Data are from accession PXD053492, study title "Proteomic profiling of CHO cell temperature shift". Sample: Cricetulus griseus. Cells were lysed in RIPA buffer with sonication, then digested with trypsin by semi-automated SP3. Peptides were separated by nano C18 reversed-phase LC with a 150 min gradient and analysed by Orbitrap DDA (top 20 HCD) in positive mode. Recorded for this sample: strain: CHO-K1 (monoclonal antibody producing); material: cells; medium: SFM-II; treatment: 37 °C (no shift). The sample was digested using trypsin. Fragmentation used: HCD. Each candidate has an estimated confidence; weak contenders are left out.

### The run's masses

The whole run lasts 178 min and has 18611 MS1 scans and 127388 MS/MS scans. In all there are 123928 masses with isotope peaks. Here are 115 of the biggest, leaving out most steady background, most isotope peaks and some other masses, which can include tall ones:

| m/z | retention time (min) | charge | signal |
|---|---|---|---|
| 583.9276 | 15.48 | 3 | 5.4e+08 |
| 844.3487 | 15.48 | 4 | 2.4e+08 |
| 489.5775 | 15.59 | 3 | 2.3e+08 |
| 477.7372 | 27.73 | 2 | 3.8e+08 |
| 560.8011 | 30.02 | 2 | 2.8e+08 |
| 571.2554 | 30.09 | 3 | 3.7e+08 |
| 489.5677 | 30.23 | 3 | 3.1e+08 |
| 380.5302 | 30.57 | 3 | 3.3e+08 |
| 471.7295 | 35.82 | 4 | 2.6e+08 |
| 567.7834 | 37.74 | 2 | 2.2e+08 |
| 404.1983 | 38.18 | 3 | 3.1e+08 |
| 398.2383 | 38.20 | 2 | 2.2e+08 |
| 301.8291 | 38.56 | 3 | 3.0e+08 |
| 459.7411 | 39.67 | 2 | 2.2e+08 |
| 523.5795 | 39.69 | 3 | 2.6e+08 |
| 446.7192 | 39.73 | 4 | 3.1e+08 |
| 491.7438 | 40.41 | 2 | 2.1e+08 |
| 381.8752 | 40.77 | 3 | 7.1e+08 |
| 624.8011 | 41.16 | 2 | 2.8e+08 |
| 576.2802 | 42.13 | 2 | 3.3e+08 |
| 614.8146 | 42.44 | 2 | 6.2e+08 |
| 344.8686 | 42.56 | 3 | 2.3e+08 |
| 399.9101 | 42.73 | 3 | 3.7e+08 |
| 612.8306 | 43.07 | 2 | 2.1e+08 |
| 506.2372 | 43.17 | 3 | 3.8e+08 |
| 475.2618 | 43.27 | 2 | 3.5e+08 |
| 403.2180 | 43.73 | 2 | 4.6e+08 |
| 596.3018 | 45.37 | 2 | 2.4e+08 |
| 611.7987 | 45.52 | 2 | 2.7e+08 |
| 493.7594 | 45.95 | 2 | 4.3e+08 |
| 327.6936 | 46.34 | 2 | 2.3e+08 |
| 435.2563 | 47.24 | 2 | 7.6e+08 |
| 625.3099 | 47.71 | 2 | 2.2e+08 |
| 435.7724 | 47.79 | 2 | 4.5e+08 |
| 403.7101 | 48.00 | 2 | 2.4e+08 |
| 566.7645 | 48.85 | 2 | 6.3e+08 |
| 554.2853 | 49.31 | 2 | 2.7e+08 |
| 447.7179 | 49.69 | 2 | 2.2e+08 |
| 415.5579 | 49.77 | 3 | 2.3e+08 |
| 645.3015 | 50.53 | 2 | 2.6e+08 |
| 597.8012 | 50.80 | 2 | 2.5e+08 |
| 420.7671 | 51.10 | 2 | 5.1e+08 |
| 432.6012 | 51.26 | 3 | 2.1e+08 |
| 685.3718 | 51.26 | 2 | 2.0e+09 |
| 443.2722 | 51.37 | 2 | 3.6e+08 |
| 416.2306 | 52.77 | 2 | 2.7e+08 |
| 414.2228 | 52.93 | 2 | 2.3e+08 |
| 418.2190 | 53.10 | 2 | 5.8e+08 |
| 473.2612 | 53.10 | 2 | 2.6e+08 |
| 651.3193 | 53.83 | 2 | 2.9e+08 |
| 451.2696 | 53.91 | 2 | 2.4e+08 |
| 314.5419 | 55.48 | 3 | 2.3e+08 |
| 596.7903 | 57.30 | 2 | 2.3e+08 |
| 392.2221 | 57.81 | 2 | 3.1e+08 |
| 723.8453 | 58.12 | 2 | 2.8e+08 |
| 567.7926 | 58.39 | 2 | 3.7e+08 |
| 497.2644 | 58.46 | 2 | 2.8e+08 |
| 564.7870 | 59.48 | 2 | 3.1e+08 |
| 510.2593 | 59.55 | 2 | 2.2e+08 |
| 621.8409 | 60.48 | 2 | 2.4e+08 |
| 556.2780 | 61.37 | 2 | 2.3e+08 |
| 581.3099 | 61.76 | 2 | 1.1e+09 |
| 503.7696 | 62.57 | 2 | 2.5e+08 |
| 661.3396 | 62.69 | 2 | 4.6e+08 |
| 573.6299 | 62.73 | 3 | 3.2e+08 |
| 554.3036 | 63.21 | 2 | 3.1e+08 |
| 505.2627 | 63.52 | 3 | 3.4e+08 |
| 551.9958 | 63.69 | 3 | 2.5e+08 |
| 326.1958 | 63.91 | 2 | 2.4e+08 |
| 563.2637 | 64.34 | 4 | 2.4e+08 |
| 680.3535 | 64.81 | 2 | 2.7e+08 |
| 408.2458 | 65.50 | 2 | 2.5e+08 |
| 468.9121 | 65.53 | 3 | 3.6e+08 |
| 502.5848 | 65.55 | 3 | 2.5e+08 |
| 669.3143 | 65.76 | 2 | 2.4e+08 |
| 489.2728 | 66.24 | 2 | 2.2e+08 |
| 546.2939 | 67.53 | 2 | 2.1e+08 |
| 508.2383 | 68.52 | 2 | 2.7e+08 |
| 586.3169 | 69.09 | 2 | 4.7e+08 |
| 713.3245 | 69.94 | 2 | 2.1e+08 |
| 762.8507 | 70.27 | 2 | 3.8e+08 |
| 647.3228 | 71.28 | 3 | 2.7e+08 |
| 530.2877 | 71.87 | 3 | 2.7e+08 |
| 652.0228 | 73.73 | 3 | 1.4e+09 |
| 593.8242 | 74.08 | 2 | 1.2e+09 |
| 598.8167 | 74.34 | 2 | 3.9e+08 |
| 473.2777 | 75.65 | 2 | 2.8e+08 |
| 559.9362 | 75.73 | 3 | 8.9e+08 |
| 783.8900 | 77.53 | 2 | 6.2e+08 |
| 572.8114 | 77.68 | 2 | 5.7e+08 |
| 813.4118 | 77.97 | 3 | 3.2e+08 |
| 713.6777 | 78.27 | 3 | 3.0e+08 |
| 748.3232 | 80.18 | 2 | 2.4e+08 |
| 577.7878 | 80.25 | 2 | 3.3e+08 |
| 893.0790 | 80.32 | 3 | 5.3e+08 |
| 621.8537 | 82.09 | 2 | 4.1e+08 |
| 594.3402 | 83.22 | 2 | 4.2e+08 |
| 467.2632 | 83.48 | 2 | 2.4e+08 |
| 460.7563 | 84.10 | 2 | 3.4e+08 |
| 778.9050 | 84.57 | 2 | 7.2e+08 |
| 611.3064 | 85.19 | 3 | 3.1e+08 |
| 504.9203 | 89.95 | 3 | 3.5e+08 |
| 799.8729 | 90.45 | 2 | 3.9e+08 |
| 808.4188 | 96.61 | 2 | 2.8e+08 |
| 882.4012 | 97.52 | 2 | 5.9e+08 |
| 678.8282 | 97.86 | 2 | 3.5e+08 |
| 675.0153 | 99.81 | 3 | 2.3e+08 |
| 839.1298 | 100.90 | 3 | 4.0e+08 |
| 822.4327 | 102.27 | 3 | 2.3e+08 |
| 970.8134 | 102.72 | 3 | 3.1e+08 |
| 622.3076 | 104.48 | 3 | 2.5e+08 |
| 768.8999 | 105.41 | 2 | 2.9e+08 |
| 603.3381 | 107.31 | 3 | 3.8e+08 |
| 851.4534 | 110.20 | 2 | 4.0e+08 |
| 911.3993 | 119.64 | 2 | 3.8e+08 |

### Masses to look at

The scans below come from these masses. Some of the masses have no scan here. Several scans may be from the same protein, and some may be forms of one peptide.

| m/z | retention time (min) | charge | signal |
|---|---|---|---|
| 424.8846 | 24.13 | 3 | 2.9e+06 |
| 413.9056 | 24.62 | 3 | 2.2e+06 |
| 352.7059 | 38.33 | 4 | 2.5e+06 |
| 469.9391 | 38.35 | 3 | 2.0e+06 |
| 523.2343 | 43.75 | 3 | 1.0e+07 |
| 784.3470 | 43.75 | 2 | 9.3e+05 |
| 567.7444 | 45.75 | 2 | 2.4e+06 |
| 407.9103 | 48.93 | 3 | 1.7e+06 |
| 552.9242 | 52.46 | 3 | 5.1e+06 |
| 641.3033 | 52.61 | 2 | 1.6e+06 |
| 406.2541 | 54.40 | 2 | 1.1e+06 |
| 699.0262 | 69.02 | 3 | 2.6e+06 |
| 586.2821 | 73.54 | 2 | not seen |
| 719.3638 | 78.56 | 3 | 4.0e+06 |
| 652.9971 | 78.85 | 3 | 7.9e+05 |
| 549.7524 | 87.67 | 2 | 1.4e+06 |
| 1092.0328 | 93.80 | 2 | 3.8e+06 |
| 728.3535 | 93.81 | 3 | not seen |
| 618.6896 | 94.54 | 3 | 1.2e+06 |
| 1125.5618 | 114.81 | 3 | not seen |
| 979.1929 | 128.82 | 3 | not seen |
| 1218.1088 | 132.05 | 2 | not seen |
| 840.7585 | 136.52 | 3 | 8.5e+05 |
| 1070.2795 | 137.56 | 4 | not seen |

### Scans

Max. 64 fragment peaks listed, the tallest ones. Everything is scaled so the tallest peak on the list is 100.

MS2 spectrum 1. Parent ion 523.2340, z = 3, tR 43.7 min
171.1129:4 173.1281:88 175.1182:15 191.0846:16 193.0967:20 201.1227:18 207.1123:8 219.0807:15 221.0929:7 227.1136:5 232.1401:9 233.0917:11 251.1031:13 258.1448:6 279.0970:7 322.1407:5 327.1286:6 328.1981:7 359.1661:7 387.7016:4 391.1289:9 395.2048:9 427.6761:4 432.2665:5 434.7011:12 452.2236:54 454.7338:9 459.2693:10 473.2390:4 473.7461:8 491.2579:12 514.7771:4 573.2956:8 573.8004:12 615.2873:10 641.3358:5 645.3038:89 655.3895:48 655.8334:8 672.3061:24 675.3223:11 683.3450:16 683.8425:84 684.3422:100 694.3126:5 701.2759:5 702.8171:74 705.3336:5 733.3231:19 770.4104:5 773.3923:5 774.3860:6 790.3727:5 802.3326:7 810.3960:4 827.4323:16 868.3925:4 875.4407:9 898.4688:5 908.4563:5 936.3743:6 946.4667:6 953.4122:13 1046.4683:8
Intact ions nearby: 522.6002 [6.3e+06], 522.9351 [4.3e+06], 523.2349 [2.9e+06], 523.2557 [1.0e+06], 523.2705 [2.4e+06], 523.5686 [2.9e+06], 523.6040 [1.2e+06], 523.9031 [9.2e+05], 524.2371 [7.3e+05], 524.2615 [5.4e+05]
Proposed peptide: YDSRPGGYGYGYGR, probability 99%
From: RNA-binding protein 3 (Rbm3, D5FGC9)
Annotated peaks:
ion	m/z
y1	175.1182
y2	232.1401
a2	251.1031
b2	279.0970
int. DSR	359.1661
y3	395.2048
y4	452.2236
y5	615.2873
y12(2+)	645.3038
y6	672.3061
y13(2+)	702.8171
a7	705.3336
b7	733.3231
b9-NH3	936.3743
b9	953.4122
y10	1046.4683

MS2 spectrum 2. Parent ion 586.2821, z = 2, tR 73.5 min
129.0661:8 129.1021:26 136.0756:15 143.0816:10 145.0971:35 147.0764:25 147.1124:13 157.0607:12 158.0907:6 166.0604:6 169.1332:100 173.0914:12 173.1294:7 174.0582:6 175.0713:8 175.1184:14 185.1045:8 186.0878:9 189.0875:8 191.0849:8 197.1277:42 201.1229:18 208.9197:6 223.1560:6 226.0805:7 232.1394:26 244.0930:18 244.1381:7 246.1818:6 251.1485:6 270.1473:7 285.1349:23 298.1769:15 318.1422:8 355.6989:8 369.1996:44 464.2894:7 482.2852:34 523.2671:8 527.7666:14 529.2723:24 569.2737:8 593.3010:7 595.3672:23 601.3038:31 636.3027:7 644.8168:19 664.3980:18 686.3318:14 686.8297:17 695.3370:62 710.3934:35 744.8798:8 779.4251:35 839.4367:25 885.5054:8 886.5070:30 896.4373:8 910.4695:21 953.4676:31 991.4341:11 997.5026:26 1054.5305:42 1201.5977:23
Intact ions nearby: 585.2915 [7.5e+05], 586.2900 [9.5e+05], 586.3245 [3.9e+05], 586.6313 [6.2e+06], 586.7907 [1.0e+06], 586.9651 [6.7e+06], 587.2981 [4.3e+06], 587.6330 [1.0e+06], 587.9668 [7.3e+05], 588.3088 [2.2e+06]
Proposed peptide: SSSMDSLAFVK, probability 99%
From: Carnitine O-acetyltransferase (Crat, G3IL47)
Annotated peaks:
ion	m/z
y1-H2O	129.1021
a2	147.0764
y1	147.1124
b2-H2O	157.0607
b2	175.0713
b3-H2O	244.0930
y2	246.1818
y4	464.2894
y6	664.3980
y7	779.4251
y8	910.4695
y9	997.5026
Looks chimeric with: ATPVTSFTNEDLLHGR [z=3] - b2 173.0914, y1 175.1184, y2 232.1394, y3 369.1996, y4 482.2852, y5 595.3672, y6 710.3934, y7 839.4367, y9 1054.5305, y10 1201.5977

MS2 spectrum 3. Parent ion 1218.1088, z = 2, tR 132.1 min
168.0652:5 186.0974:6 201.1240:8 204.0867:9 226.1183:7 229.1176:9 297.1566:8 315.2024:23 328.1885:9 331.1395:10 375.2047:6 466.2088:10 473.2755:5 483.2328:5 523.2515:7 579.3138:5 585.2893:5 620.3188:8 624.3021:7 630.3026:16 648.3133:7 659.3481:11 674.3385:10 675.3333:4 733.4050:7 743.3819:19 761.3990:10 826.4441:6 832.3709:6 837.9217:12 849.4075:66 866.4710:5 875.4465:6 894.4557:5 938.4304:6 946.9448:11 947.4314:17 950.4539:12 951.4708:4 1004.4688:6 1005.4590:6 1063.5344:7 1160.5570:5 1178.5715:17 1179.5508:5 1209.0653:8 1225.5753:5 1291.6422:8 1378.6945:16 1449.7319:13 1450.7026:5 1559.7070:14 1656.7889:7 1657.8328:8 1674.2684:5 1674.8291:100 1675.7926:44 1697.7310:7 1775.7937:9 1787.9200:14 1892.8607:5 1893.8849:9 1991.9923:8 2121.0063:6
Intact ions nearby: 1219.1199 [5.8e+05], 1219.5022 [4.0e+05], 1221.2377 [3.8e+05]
Proposed peptide: SWGLGFLPQASIDLTPQTFNDK, probability 99%
From: DnaJ homolog subfamily C member 10 (H671_6g15452, A0A061HZF8)
Annotated peaks:
ion	m/z
int. SI	201.1240
int. PQ	226.1183
int. ID	229.1176
int. PQA	297.1566
b3	331.1395
int. GLGF	375.2047
b5-H2O	483.2328
y4	523.2515
a6	620.3188
y5	624.3021
b6-H2O	630.3026
b6	648.3133
a7	733.4050
b7-H2O	743.3819
b7	761.3990
y7-NH3	832.3709
y15(2+)	837.9217
y7	849.4075
y16(2+)	894.4557
y8	950.4539
y9	1063.5344
y10-H2O	1160.5570
y10	1178.5715
y11	1291.6422
y12	1378.6945
y13	1449.7319
y15-NH3	1657.8328
y15	1674.8291
y16	1787.9200
y18	1991.9923

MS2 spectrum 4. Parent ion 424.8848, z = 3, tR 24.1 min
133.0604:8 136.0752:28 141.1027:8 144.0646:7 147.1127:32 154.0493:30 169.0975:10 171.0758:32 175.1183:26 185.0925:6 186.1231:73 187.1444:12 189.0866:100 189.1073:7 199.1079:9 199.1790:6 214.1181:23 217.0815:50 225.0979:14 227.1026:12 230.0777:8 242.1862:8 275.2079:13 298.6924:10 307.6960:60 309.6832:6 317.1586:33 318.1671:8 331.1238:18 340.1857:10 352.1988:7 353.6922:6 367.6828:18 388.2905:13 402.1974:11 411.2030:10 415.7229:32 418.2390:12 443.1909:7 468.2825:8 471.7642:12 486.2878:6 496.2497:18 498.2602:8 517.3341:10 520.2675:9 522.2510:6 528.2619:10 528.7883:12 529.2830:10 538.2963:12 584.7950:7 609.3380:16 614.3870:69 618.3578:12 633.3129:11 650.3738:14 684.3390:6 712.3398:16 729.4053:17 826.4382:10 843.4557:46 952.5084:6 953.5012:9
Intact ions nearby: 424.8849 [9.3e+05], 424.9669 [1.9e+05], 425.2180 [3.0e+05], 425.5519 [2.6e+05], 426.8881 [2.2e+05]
Proposed peptide: SENVNDPELKK, probability 99%
From: DnaJ homolog subfamily C member 10 (H671_6g15452, A0A061HZF8)
Annotated peaks:
ion	m/z
y1	147.1127
int. NV-CO	186.1231
a2	189.0866
int. PE-CO	199.1079
int. NV	214.1181
b2	217.0815
int. PE	227.1026
int. ND	230.0777
int. LK	242.1862
y2	275.2079
y5-H2O(2+)	298.6924
y5(2+)	307.6960
b3	331.1238
int. PEL	340.1857
y3	388.2905
int. NVND	443.1909
int. PELK	468.2825
y8(2+)	471.7642
y4	517.3341
y9-NH3(2+)	520.2675
y9(2+)	528.7883
y10-NH3(2+)	584.7950
y5	614.3870
y6	729.4053
y7	843.4557

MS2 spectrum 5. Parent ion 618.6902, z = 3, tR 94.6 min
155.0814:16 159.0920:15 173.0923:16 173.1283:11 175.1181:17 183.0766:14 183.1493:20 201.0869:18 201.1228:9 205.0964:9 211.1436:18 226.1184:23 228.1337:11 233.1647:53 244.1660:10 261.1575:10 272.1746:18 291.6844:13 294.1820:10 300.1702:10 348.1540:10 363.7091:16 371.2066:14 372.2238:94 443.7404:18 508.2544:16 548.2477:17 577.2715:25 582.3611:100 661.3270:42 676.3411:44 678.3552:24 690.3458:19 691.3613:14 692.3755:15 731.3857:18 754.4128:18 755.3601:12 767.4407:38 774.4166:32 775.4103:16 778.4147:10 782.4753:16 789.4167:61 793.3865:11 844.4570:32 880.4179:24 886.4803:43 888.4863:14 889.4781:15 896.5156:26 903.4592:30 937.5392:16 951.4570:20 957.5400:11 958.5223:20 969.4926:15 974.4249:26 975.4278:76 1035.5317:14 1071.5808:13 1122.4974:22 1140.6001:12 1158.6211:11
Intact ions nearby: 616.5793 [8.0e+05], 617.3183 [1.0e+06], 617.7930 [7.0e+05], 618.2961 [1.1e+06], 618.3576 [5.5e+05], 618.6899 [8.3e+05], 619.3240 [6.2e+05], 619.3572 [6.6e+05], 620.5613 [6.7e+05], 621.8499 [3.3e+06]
Proposed peptide: IKDTLC[Carbamidomethyl]LINSIPLPQK at M+1, probability 90%
From: Vacuolar protein sorting 13C (A0A8C2M076)
Annotated peaks:
ion	m/z
y5(2+)	291.6844
y3	372.2238
y5	582.3611
b6	731.3857
y7	782.4753
b7	844.4570
y8	896.5156
b8	957.5400
b9	1071.5808
b10-H2O	1140.6001
b10	1158.6211

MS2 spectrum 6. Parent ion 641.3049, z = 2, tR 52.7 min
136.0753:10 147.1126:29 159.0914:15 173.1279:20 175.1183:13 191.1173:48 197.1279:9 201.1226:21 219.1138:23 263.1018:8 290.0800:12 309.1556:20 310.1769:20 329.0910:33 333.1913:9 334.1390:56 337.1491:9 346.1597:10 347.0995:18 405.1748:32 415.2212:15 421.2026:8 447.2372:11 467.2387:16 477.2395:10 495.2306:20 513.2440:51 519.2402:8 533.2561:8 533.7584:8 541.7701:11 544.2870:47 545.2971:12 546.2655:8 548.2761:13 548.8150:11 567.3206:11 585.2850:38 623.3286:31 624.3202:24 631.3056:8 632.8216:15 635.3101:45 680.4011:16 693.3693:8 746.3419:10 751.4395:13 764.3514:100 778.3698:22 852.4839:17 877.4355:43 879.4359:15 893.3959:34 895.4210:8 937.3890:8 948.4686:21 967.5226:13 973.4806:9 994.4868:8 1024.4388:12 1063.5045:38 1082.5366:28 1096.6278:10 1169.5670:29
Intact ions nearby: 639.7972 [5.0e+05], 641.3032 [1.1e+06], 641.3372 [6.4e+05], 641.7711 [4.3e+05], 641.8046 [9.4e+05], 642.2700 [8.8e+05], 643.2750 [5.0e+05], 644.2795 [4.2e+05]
Proposed peptide: AFDAIESAQSSR, probability 99%
From: Vacuolar protein sorting 13C (A0A8C2M076)
Annotated peaks:
ion	m/z
y1	175.1183
a2	191.1173
b2	219.1138
y6-H2O(2+)	309.1556
b3	334.1390
b4	405.1748
y4	477.2395
y5	548.2761
y6	635.3101
y7-H2O	746.3419
y7	764.3514
y8	877.4355
y9	948.4686
y10	1063.5045

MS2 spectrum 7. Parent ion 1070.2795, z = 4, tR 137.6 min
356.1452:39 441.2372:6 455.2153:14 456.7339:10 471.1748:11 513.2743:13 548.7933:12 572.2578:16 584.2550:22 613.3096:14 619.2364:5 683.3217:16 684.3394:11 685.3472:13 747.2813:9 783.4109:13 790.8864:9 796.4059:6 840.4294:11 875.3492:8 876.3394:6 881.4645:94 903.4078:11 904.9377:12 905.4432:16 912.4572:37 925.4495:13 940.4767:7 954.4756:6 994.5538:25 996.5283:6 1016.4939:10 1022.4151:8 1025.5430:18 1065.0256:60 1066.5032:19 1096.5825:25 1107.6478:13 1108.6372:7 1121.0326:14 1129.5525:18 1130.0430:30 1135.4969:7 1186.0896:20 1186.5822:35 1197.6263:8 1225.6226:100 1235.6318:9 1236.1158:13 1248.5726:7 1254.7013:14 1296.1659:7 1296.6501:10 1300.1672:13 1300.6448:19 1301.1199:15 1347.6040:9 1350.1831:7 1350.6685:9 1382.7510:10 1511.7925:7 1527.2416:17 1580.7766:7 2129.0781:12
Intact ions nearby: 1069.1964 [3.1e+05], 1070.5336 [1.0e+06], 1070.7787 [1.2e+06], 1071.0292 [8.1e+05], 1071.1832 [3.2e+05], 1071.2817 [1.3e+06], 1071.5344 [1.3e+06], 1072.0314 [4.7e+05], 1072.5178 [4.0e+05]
Proposed peptide: MRPLDAVELAEPEEVEVLEPEEDFEQFLLPVIHEMR, probability 99%
From: MORF4 family-associated protein 1 (Mrfap1, G3GWD2)
Annotated peaks:
ion	m/z
int. EPE	356.1452
y7(2+)	441.2372
int. PEEV	455.2153
b8(2+)	456.7339
int. PEED	471.1748
b9(2+)	513.2743
b10(2+)	548.7933
y4	572.2578
int. PEEVE	584.2550
b5	613.3096
int. PEEVEV	683.3217
b6	684.3394
y5	685.3472
int. PEEDFE	747.2813
b7	783.4109
b14(2+)	790.8864
b15(2+)	840.4294
y7	881.4645
b16(2+)	904.9377
b16(2+)+i	905.4432
b8	912.4572
b17(2+)	954.4756
y8	994.5538
y16(2+)	1016.4939
b9	1025.5430
y17(2+)	1065.0256
b10	1096.5825
y9	1107.6478
y18-NH3(2+)	1121.0326
y18(2+)	1129.5525
y19(2+)	1186.0896
y19(2+)+i	1186.5822
a11	1197.6263
b11	1225.6226
y20(2+)	1235.6318
y10	1254.7013
y11	1382.7510
y12	1511.7925
y25(2+)	1527.2416
b14	1580.7766
y17	2129.0781

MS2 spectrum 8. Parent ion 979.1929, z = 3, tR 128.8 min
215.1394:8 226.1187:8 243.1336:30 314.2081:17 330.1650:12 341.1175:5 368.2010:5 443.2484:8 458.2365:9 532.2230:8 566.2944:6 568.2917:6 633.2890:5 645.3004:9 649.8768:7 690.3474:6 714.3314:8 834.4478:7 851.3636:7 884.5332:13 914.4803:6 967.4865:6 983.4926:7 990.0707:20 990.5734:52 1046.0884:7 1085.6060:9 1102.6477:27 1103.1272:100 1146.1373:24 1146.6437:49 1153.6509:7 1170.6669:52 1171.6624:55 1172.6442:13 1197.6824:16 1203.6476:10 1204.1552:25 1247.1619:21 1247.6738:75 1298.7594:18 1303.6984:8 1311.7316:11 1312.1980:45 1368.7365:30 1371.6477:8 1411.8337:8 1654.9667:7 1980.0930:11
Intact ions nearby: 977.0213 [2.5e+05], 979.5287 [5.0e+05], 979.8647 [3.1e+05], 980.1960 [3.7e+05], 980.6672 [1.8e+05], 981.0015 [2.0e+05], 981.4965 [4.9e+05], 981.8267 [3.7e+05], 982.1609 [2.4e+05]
Proposed peptide: TVLESDSPQPDIEILKPVNMLLSIQR, probability 90%
From: Vacuolar protein sorting 13C (A0A8C2M076)
Annotated peaks:
ion	m/z
b3	314.2081
int. LES	330.1650
b4	443.2484
int. PDIEI	568.2917
b6	645.3004
y11(2+)	649.8768
b7-H2O	714.3314
y17(2+)	990.0707
y19(2+)	1102.6477
y20(2+)	1146.1373
y20(2+)+i	1146.6437
y10-NH3	1153.6509
y10	1170.6669
y10+i	1171.6624
y21(2+)	1203.6476
y21(2+)+i	1204.1552
y22(2+)	1247.1619
y11	1298.7594
y12	1411.8337

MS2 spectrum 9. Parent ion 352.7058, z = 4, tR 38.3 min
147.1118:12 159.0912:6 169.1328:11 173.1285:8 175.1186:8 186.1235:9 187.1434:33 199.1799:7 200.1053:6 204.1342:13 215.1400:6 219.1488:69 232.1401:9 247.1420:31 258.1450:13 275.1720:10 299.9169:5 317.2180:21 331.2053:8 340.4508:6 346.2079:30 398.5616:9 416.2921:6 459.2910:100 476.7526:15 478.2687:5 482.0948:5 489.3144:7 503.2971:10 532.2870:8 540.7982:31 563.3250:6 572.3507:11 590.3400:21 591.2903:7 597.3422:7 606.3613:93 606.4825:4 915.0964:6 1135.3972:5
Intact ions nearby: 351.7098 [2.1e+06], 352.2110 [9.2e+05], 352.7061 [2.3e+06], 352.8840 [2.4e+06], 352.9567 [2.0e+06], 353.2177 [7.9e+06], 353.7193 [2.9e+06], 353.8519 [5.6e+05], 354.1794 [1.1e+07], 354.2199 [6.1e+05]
Proposed peptide: TLLKNEHIQVGR, probability 99%
From: DnaJ homolog subfamily C member 10 (H671_6g15452, A0A061HZF8)
Annotated peaks:
ion	m/z
y1	175.1186
a2	187.1434
b2	215.1400
y2	232.1401
y3	331.2053
y10(3+)	398.5616
y8(2+)	476.7526
y9-NH3(2+)	532.2870
y9(2+)	540.7982
y5	572.3507
y10(2+)	597.3422

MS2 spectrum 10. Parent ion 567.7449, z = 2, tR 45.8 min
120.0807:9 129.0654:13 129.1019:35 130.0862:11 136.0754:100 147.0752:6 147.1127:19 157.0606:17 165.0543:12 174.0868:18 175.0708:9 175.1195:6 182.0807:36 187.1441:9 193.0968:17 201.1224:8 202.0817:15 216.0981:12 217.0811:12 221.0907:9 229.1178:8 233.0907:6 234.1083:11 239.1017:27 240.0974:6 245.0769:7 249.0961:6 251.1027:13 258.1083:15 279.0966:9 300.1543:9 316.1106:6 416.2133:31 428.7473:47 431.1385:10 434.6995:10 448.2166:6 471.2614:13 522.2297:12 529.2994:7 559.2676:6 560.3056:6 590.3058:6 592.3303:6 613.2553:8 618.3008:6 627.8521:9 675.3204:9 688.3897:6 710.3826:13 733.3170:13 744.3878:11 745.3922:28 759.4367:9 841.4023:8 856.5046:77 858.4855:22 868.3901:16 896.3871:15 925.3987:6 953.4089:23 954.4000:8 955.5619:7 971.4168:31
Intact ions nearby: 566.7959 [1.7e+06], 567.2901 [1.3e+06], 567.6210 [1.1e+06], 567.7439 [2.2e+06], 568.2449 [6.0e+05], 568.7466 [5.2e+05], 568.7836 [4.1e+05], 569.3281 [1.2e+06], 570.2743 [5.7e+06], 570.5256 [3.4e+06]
Compared with scan 1, the neutral mass is about 433.20 Da lighter. Shared peaks include scan 1's b2, b7 and b9. Moved by the same mass: that scan's y5 to 182.0807 (y1 here), y6 to 239.1017 (y2 here), y10 to 613.2553 (y6 here).
Proposed peptide: YDSRPGGYGY, probability 99%
From: RNA-binding protein 3 (Rbm3, D5FGC9)
Annotated peaks:
ion	m/z
immonium Y	136.0754
y1	182.0807
y2-H2O	221.0907
y2	239.1017
a2	251.1027
b2	279.0966
b4	522.2297
y6	613.2553
b7	733.3170
a8	868.3901
b8	896.3871
b9	953.4089
y9-NH3	954.4000
y9	971.4168

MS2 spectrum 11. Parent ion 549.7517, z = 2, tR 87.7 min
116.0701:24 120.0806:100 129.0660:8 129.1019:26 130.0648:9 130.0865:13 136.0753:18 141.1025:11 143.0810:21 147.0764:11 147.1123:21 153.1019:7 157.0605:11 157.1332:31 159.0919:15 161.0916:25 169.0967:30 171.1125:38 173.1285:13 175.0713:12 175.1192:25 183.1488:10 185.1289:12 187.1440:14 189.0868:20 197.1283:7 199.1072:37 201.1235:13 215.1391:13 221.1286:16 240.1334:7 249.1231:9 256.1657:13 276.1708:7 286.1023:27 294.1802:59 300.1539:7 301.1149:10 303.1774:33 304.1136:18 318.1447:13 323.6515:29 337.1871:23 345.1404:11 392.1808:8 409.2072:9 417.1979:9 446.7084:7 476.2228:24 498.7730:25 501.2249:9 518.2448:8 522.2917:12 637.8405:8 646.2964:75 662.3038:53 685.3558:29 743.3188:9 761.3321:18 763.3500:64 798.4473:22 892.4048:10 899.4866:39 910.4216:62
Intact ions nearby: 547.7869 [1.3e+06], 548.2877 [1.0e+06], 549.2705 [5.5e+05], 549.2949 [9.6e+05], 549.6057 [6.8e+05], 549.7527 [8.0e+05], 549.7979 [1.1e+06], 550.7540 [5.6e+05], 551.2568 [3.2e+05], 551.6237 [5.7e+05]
Proposed peptide: STFTWWDR, probability 99%
From: Methylsterol monooxygenase 1 isoform X1 (Msmo1, A0A3L7IEU5)
Annotated peaks:
ion	m/z
immonium F	120.0806
immonium W	159.0919
a2	161.0916
y1	175.1192
b2	189.0868
b3-H2O	318.1447
y6-H2O(2+)	446.7084
y3	476.2228
y4	662.3038
y5	763.3500
y6-H2O	892.4048
y6	910.4216

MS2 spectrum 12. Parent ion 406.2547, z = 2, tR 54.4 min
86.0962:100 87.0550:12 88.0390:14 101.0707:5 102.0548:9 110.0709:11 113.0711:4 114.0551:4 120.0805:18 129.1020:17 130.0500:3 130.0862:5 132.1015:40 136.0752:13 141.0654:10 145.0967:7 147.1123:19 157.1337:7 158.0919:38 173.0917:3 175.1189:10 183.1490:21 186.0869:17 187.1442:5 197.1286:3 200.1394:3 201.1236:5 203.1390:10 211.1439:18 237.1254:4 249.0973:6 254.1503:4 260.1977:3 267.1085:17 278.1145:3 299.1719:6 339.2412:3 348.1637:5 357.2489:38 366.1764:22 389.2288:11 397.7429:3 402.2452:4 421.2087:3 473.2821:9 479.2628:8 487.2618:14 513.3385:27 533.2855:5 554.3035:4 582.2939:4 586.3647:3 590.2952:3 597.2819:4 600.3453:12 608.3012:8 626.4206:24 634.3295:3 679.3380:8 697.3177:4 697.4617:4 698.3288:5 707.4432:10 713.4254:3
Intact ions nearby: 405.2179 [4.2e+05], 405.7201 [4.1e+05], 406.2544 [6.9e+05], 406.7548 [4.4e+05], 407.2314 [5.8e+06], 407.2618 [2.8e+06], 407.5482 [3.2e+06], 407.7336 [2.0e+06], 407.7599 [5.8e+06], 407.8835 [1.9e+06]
Proposed peptide: NALGVPIK, probability 99%
From: Vacuolar protein sorting 13C (A0A8C2M076)
Annotated peaks:
ion	m/z
immonium L/I	86.0962
a1	87.0550
y1-H2O	129.1020
y1-NH3	130.0862
y1	147.1123
a2	158.0919
int. PI-CO	183.1490
b2	186.0869
int. VP	197.1286
int. PI	211.1439
int. GVP	254.1503
y2	260.1977
b3	299.1719
y3-H2O	339.2412
y3	357.2489
precursor-NH3(2+)	397.7429
y5	513.3385
y6	626.4206
y7	697.4617

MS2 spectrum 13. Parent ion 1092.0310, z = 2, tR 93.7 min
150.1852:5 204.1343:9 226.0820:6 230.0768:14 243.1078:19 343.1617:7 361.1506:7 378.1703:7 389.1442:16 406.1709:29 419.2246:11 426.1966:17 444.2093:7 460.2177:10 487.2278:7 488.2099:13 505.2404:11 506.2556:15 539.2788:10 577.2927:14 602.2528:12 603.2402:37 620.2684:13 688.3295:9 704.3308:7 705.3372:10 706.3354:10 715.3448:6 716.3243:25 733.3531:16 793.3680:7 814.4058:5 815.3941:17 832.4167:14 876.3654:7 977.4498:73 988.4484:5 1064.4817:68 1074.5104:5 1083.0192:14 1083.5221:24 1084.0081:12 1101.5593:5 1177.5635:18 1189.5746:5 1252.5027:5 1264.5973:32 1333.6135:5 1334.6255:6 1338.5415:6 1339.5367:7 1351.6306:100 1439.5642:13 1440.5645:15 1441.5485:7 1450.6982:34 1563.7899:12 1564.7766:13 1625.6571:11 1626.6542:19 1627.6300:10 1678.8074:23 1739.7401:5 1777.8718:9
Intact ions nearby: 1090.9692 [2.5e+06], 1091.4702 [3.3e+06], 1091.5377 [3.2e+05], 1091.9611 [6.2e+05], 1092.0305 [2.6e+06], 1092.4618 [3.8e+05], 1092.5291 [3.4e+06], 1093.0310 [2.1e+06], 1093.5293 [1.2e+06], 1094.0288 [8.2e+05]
Proposed peptide: QNYVDLVSSLSPSSEASSQGK, probability 90%
From: Enoyl-CoA delta isomerase 2 (H671_3g10498, A0A061I6T9)
Annotated peaks:
ion	m/z
y2	204.1343
b2-NH3	226.0820
b2	243.1078
b3-NH3	389.1442
b3	406.1709
y4	419.2246
b4-H2O	487.2278
b4-NH3	488.2099
b4	505.2404
y5	506.2556
y6	577.2927
b5-H2O	602.2528
b5-NH3	603.2402
b5	620.2684
y7-H2O	688.3295
y7	706.3354
b6-H2O	715.3448
b6-NH3	716.3243
b6	733.3531
y8	793.3680
b7-H2O	814.4058
b7-NH3	815.3941
b7	832.4167
y10	977.4498
y11	1064.4817
precursor-H2O(2+)	1083.0192
precursor-H2O(2+)+i	1083.5221
b10-H2O	1101.5593
y12	1177.5635
b11-NH3	1189.5746
y13	1264.5973
y14-H2O	1333.6135
y14-H2O+i	1334.6255
y14	1351.6306
y15	1450.6982
y16	1563.7899
y17	1678.8074
y18	1777.8718

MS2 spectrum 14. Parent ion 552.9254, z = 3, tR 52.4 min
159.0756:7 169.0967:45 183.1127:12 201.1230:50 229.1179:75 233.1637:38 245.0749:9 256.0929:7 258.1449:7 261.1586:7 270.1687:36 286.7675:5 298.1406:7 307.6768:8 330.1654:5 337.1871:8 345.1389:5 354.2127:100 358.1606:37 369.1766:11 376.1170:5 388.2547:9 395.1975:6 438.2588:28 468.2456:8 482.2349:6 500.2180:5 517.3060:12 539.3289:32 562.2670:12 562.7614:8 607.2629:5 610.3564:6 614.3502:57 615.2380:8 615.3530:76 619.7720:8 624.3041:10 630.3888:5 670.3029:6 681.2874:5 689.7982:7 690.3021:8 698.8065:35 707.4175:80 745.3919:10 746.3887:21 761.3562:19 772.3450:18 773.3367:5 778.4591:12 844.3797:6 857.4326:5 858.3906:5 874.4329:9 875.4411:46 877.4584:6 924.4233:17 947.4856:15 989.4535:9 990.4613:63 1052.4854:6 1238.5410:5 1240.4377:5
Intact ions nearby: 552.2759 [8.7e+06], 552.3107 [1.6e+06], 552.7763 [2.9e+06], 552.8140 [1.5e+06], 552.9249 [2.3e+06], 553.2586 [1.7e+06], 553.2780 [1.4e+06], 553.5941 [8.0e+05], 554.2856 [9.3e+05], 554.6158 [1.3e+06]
Proposed peptide: IFGTDAQYHAYNEK, probability 99%
From: Methylsterol monooxygenase 1 isoform X1 (Msmo1, A0A3L7IEU5)
Annotated peaks:
ion	m/z
a2	233.1637
y2-H2O	258.1449
b2	261.1586
y9(2+)	562.2670
y5-NH3	607.2629
y10(2+)	619.7720
y5	624.3041
y11(2+)	670.3029
y12-H2O(2+)	689.7982
y12-NH3(2+)	690.3021
y12(2+)	698.8065
y6	761.3562
y13(2+)	772.3450
y7	924.4233
y8	1052.4854
y10	1238.5410
Looks chimeric with: IDEMPEAAVK [z=2] - b2 229.1179, b3 358.1606, y4 388.2547, y6 614.3502, y7 745.3919, y8 874.4329

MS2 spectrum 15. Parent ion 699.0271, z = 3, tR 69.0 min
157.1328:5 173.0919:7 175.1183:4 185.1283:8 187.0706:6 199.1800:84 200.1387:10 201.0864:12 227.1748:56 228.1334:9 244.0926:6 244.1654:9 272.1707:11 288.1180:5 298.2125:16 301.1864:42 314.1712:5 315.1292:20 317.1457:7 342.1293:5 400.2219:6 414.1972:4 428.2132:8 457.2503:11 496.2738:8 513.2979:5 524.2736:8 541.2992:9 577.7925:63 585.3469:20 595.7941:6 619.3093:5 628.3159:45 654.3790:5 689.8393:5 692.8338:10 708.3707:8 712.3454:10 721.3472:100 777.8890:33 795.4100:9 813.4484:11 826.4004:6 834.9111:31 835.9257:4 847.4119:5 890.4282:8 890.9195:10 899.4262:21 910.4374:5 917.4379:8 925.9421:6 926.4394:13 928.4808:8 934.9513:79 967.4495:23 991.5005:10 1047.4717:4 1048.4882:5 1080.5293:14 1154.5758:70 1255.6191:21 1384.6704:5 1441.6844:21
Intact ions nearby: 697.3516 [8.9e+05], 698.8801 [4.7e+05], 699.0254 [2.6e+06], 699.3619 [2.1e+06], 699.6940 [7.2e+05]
Proposed peptide: ILAENLGETPEDLDKGQPR, probability 99%
From: Vacuolar protein sorting 13C (A0A8C2M076)
Annotated peaks:
ion	m/z
int. LA-CO	157.1328
int. AE-CO	173.0919
y1	175.1183
int. LA	185.1283
int. GE	187.0706
a2	199.1800
int. NL-CO	200.1387
int. AE	201.0864
b2	227.1748
int. NL	228.1334
int. EN	244.0926
y2	272.1707
int. GET	288.1180
b3	298.2125
int. LAE	314.1712
int. AEN	315.1292
int. PED	342.1293
int. ENLG	414.1972
int. LAEN	428.2132
y4	457.2503
a5	513.2979
b5-NH3	524.2736
b5	541.2992
y10(2+)	577.7925
y5	585.3469
y11-H2O(2+)	619.3093
y11(2+)	628.3159
b6	654.3790
y12(2+)	692.8338
y13-H2O(2+)	712.3454
y13(2+)	721.3472
y14(2+)	777.8890
y7	813.4484
y15-NH3(2+)	826.4004
y15(2+)	834.9111
y16-H2O(2+)	890.4282
y16-NH3(2+)	890.9195
y16(2+)	899.4262
y17-H2O(2+)	925.9421
y17-NH3(2+)	926.4394
y8	928.4808
y17(2+)	934.9513
y18(2+)	991.5005
y10	1154.5758
y11	1255.6191
y12	1384.6704
y13	1441.6844
Looks chimeric with: TSQLGDSPFYPGK [z=2] - y3 301.1864, b3 317.1457, y6 708.3707, y9 967.4495, y10 1080.5293

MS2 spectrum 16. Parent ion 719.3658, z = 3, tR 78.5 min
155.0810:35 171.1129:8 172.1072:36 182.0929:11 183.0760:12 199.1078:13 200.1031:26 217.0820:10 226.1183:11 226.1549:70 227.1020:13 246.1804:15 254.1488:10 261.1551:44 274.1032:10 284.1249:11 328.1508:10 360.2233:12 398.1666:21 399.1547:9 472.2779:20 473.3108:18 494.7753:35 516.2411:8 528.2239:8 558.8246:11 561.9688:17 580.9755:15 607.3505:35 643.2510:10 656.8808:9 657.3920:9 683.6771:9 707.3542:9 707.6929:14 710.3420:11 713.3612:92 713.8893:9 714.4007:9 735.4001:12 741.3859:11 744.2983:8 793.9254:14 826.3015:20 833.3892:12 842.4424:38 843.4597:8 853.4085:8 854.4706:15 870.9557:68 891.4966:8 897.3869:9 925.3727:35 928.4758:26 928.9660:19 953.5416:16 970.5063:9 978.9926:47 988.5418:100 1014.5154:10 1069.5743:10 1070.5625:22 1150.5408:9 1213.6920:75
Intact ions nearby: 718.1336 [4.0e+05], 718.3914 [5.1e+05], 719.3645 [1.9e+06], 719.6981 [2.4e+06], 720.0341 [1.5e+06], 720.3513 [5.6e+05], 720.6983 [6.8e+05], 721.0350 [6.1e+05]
Proposed peptide: QATDGPC[Carbamidomethyl]NVPKPGVFDLVNK, probability 99%
From: Enoyl-CoA delta isomerase 2 (H671_3g10498, A0A061I6T9)
Annotated peaks:
ion	m/z
int. GP	155.0810
a2	172.1072
b2-H2O	182.0929
b2-NH3	183.0760
b2	200.1031
int. TD	217.0820
int. PK	226.1549
int. PGV	254.1488
y2	261.1551
int. TDG	274.1032
b3-NH3	284.1249
y3	360.2233
b4-H2O	398.1666
b4-NH3	399.1547
y4	473.3108
y9(2+)	494.7753
int. PGVFD	516.2411
y10(2+)	558.8246
y11(2+)	607.3505
y12(2+)	656.8808
precursor-H2O(3+)	713.3612
y6	735.4001
y14(2+)	793.9254
b8-H2O	826.3015
b16-H2O(2+)	833.3892
y15(2+)	842.4424
y16(2+)	870.9557
y8	891.4966
b9-H2O	925.3727
y17(2+)	928.4758
y18(2+)	978.9926
y9	988.5418
y19(2+)	1014.5154
b11-H2O	1150.5408
y11	1213.6920

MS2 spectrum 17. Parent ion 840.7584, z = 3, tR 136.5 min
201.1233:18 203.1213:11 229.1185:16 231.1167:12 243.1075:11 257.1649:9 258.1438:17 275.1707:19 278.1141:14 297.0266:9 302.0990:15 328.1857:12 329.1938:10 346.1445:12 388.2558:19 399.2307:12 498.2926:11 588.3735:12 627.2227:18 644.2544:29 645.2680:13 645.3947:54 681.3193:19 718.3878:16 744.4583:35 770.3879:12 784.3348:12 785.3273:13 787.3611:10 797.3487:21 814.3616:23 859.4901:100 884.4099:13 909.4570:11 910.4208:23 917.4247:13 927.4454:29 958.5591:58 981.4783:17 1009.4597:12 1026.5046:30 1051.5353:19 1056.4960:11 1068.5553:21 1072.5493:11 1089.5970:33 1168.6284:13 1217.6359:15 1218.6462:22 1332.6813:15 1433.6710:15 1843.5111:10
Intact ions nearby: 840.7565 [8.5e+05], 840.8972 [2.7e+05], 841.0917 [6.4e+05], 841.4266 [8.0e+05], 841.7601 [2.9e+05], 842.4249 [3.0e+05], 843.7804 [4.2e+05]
Proposed peptide: DGEENVGLIVYNGAMVDVGSLLQK, probability 99%
From: Cell division cycle and apoptosis regulator protein 1 (Ccar1, A0A8C2MN40)
Annotated peaks:
ion	m/z
int. SL	201.1233
int. MV-CO	203.1213
int. MV	231.1167
int. NGA	243.1075
y2-NH3	258.1438
y2	275.1707
int. YN	278.1141
b3	302.0990
int. MVD	346.1445
y3	388.2558
y5	588.3735
b6-NH3	627.2227
b6	644.2544
y6	645.3947
y7	744.4583
b8	814.3616
y8	859.4901
b9-NH3	910.4208
b9	927.4454
y9	958.5591
b10	1026.5046
y10	1089.5970

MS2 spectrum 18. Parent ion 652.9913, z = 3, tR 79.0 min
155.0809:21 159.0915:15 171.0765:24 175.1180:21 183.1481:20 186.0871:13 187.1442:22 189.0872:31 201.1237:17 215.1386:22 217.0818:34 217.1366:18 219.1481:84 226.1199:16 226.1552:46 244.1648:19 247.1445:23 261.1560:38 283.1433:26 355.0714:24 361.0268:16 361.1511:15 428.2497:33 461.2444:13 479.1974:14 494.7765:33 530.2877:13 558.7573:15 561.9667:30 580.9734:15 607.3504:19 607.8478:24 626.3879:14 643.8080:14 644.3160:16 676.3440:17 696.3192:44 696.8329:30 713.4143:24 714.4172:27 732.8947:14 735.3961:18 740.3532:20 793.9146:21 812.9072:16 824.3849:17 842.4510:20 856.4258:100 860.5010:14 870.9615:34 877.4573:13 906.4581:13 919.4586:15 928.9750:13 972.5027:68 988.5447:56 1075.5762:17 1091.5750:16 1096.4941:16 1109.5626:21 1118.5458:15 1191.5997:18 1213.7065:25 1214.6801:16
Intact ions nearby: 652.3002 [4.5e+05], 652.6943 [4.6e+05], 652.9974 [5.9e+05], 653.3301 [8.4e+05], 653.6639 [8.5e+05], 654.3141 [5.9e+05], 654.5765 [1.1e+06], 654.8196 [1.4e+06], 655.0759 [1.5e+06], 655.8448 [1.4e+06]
Against scan 16, this peptide measures about 199.12 Da lighter. Shared peaks include scan 16's y6, y9, y9(2+), y11, y11(2+), y14(2+), y15(2+) and y16(2+).
Proposed peptide: TDGPC[Carbamidomethyl]NVPKPGVFDLVNK, probability 70%
From: Enoyl-CoA delta isomerase 2 (H671_3g10498, A0A061I6T9), if the peptide is right
Annotated peaks:
ion	m/z
a2	189.0872
b2	217.0818
y2	261.1560
y9(2+)	494.7765
y15(3+)	561.9667
y16(3+)	580.9734
y11(2+)	607.3504
y11(2+)+i	607.8478
y6	735.3961
y14(2+)	793.9146
y15(2+)	842.4510
y16(2+)	870.9615
y17-H2O(2+)	919.4586
y9	988.5447
y11	1213.7065

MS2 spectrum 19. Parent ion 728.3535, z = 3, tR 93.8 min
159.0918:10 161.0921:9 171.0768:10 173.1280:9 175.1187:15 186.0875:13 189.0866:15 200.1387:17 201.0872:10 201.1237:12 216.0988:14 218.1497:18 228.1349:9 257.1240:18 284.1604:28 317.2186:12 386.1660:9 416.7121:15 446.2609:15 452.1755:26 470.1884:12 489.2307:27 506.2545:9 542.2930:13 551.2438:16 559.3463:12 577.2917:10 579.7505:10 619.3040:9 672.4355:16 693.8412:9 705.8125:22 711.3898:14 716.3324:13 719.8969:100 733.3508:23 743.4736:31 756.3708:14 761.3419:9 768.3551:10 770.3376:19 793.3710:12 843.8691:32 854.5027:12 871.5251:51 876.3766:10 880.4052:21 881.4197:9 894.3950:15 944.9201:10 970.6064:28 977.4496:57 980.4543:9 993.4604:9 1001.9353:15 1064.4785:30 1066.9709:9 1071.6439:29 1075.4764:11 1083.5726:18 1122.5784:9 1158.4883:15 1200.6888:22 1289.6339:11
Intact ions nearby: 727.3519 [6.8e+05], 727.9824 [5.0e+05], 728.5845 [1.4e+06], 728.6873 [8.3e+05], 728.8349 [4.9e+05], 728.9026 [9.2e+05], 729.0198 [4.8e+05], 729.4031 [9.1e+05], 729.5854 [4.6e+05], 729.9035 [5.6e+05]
Same neutral mass as scan 13, in a different charge state and at about the same time. Recurring here: that scan's b6, y5, y6, y8, y10 and y11.
Proposed peptide: QNYVDLVSSLSPSSEASSQGK, probability 90%
From: Enoyl-CoA delta isomerase 2 (H671_3g10498, A0A061I6T9)
Annotated peaks:
ion	m/z
y10(2+)	489.2307
y5	506.2545
y6	577.2917
b6-NH3	716.3324
b6	733.3508
y8	793.3710
y9	880.4052
y10	977.4496
y11	1064.4785

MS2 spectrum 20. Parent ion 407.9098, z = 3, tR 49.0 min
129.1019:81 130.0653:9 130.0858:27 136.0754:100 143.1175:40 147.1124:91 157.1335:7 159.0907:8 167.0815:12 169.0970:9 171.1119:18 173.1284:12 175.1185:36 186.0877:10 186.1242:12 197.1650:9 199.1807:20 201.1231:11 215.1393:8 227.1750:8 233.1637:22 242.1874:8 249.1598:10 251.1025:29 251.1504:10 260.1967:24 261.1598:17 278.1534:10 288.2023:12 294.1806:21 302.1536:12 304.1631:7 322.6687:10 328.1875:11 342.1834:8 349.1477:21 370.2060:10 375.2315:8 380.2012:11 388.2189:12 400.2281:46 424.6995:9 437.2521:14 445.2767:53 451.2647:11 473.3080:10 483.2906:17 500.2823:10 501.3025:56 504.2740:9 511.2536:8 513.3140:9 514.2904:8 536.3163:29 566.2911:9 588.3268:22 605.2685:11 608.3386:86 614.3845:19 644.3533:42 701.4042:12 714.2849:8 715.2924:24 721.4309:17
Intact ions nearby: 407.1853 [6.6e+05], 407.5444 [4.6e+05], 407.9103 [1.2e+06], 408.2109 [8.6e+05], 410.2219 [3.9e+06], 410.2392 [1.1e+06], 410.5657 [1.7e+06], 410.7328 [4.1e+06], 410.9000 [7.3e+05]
Proposed peptide: KASTLLYGQLK, probability 99%
From: DnaJ homolog subfamily C member 10 (H671_6g15452, A0A061HZF8)
Annotated peaks:
ion	m/z
y1-H2O	129.1019
y1-NH3	130.0858
immonium Y	136.0754
y1	147.1124
y2-H2O	242.1874
y2	260.1967
int. YGQ	349.1477
b4-H2O	370.2060
b4	388.2189
y4	445.2767
a5	473.3080
b5-H2O	483.2906
b5	501.3025
y5	608.3386
b6	614.3845

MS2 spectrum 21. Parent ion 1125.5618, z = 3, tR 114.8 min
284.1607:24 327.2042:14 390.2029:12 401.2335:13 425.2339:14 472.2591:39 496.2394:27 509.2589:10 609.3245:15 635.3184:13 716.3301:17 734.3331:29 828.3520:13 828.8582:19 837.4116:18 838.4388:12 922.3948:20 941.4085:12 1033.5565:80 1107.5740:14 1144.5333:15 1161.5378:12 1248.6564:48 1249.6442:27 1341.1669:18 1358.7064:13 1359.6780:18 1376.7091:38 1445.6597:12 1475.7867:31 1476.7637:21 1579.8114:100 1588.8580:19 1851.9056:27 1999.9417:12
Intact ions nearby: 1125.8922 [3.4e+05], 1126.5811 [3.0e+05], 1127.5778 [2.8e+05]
Proposed peptide: IEFETNPENSPADQTLIVQSQPVEVIYDAK, probability 90%
From: Vacuolar protein sorting 13C (A0A8C2M076)
Annotated peaks:
ion	m/z
b3	390.2029
y4	496.2394
y5	609.3245
b6-H2O	716.3301
b6	734.3331
y9	1033.5565
y20(2+)	1107.5740
y11	1248.6564
y12-H2O	1358.7064
y12-NH3	1359.6780
y12	1376.7091
y13	1475.7867
y14	1588.8580

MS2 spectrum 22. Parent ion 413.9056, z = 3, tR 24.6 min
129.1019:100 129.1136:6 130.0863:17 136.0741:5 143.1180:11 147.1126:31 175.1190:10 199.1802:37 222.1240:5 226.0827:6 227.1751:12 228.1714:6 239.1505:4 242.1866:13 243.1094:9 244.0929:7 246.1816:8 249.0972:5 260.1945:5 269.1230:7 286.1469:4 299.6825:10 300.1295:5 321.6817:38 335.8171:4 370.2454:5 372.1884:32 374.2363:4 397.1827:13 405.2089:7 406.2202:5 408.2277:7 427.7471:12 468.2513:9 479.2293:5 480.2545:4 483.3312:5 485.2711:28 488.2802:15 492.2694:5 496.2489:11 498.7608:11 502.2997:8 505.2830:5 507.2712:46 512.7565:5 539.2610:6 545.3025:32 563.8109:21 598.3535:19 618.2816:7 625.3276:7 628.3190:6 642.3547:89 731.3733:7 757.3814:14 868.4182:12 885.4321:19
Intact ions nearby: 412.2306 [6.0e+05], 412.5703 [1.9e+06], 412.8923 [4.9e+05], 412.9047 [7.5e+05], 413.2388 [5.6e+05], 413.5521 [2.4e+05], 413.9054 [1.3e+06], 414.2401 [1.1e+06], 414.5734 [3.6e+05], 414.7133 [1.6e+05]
Proposed peptide: LLKQDPGNQVK, probability 99%
From: Enoyl-CoA delta isomerase 2 (H671_3g10498, A0A061I6T9)
Annotated peaks:
ion	m/z
y1-H2O	129.1019
y1-NH3	130.0863
y1	147.1126
a2	199.1802
b2	227.1751
y2-H2O	228.1714
int. LK	242.1866
int. NQ	243.1094
int. QD	244.0929
y2	246.1816
int. PGN	269.1230
b5(2+)	299.6825
int. GNQ	300.1295
y6(2+)	321.6817
int. LKQ	370.2454
int. KQD	372.1884
y3	374.2363
int. PGNQ	397.1827
precursor-NH3(3+)	408.2277
b4	483.3312
int. LKQD	485.2711
y4	488.2802
int. PGNQV	496.2489
y9-NH3(2+)	498.7608
y9(2+)	507.2712
y5	545.3025
y10(2+)	563.8109
b5	598.3535
y6-NH3	625.3276
y6	642.3547
y7	757.3814
y8-NH3	868.4182
y8	885.4321

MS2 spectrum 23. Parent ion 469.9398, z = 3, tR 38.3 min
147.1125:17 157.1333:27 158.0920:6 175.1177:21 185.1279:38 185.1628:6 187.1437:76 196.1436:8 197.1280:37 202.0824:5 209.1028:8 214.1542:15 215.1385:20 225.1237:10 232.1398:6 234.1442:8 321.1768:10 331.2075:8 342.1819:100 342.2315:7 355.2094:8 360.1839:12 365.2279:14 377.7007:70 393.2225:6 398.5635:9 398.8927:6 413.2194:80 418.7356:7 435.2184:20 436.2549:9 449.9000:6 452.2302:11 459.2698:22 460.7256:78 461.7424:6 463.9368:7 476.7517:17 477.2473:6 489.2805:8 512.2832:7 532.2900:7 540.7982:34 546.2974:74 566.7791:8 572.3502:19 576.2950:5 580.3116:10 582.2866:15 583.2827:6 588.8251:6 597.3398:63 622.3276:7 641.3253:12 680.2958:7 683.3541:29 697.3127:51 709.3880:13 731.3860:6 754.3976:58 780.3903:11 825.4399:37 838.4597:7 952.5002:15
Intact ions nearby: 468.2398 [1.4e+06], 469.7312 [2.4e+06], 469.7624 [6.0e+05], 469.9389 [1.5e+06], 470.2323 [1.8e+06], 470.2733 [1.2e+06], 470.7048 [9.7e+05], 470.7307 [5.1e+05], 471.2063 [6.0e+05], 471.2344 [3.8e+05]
Same neutral mass as scan 9, in a different charge state and at about the same time. Recurring here: that scan's y1, y2, y3, y5, y8(2+), y9(2+), y10(2+) and y10(3+).
Proposed peptide: TLLKNEHIQVGR, probability 99%
From: DnaJ homolog subfamily C member 10 (H671_6g15452, A0A061HZF8)
Annotated peaks:
ion	m/z
y1-NH3	158.0920
y1	175.1177
a2	187.1437
b2-H2O	197.1280
b2	215.1385
y2	232.1398
y3	331.2075
y6(2+)	355.2094
y10(3+)	398.5635
b7(2+)	418.7356
y11(3+)	436.2549
y4	459.2698
precursor-H2O(3+)	463.9368
y8(2+)	476.7517
y9-NH3(2+)	532.2900
y9(2+)	540.7982
y5	572.3502
y10-NH3(2+)	588.8251
y10(2+)	597.3398
y7	838.4597
y8	952.5002
Looks chimeric with: QLDFNSSK [z=2] - y1 147.1125, y2 234.1442, y3 321.1768, y4 435.2184, y5 582.2866, y6 697.3127

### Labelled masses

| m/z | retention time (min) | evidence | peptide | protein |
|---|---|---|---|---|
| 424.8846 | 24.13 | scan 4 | SENVNDPELKK | DnaJ homolog subfamily C member 10 (A0A061HZF8) |
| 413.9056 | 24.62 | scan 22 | LLKQDPGNQVK | Enoyl-CoA delta isomerase 2 (A0A061I6T9) |
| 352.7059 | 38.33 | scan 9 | TLLKNEHIQVGR | DnaJ homolog subfamily C member 10 (A0A061HZF8) |
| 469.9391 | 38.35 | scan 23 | TLLKNEHIQVGR | DnaJ homolog subfamily C member 10 (A0A061HZF8) |
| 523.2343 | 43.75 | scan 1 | YDSRPGGYGYGYGR | Rbm3 |
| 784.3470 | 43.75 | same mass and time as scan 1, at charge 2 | YDSRPGGYGYGYGR | Rbm3 |
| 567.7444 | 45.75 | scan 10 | YDSRPGGYGY | Rbm3 |
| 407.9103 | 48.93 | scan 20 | KASTLLYGQLK | DnaJ homolog subfamily C member 10 (A0A061HZF8) |
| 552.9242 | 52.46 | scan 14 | IFGTDAQYHAYNEK | Msmo1 |
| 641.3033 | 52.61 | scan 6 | AFDAIESAQSSR | Vacuolar protein sorting 13C (A0A8C2M076) |
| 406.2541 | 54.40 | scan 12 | NALGVPIK | Vacuolar protein sorting 13C (A0A8C2M076) |
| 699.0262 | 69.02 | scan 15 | ILAENLGETPEDLDKGQPR | Vacuolar protein sorting 13C (A0A8C2M076) |
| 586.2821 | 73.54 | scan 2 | SSSMDSLAFVK | Crat |
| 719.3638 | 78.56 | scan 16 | QATDGPC[Carbamidomethyl]NVPKPGVFDLVNK | Enoyl-CoA delta isomerase 2 (A0A061I6T9) |
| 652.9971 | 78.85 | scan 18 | TDGPC[Carbamidomethyl]NVPKPGVFDLVNK (uncertain) | Enoyl-CoA delta isomerase 2 (A0A061I6T9), if the peptide is right |
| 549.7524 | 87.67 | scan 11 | STFTWWDR | Msmo1 |
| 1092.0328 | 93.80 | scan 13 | QNYVDLVSSLSPSSEASSQGK | Enoyl-CoA delta isomerase 2 (A0A061I6T9) |
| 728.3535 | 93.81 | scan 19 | QNYVDLVSSLSPSSEASSQGK | Enoyl-CoA delta isomerase 2 (A0A061I6T9) |
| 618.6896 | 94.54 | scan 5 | IKDTLC[Carbamidomethyl]LINSIPLPQK at M+1 | Vacuolar protein sorting 13C (A0A8C2M076) |
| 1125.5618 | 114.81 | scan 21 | IEFETNPENSPADQTLIVQSQPVEVIYDAK | Vacuolar protein sorting 13C (A0A8C2M076) |
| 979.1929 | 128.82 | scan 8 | TVLESDSPQPDIEILKPVNMLLSIQR | Vacuolar protein sorting 13C (A0A8C2M076) |
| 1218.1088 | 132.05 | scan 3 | SWGLGFLPQASIDLTPQTFNDK | DnaJ homolog subfamily C member 10 (A0A061HZF8) |
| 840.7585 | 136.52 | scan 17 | DGEENVGLIVYNGAMVDVGSLLQK | Ccar1 |
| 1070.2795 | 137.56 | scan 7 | MRPLDAVELAEPEEVEVLEPEEDFEQFLLPVIHEMR | Mrfap1 |

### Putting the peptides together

- Scans 1 and 10: 2 peptides of RNA-binding protein 3 (Rbm3, D5FGC9). These scans cover residues 117-130 of its 156 residues.
- Scans 3, 4, 9, 20 and 23: 4 peptides of DnaJ homolog subfamily C member 10 (H671_6g15452, A0A061HZF8). These scans cover residues 376-386, 389-400, 492-502 and 662-683 of its 838 residues.
- Scans 5, 6, 8, 12, 15 and 21: 6 peptides of Vacuolar protein sorting 13C (A0A8C2M076). These scans cover residues 609-638, 821-836, 1360-1378, 1812-1837, 2416-2423 and 3711-3722 of its 3742 residues.
- Scans 11 and 14: 2 peptides of Methylsterol monooxygenase 1 isoform X1 (Msmo1, A0A3L7IEU5). These scans cover residues 263-284 of its 292 residues.
- Scans 13, 16, 19 and 22: 3 peptides of Enoyl-CoA delta isomerase 2 (H671_3g10498, A0A061I6T9). These scans cover residues 101-111, 120-139 and 158-178 of its 442 residues. Scan 18 may belong here too.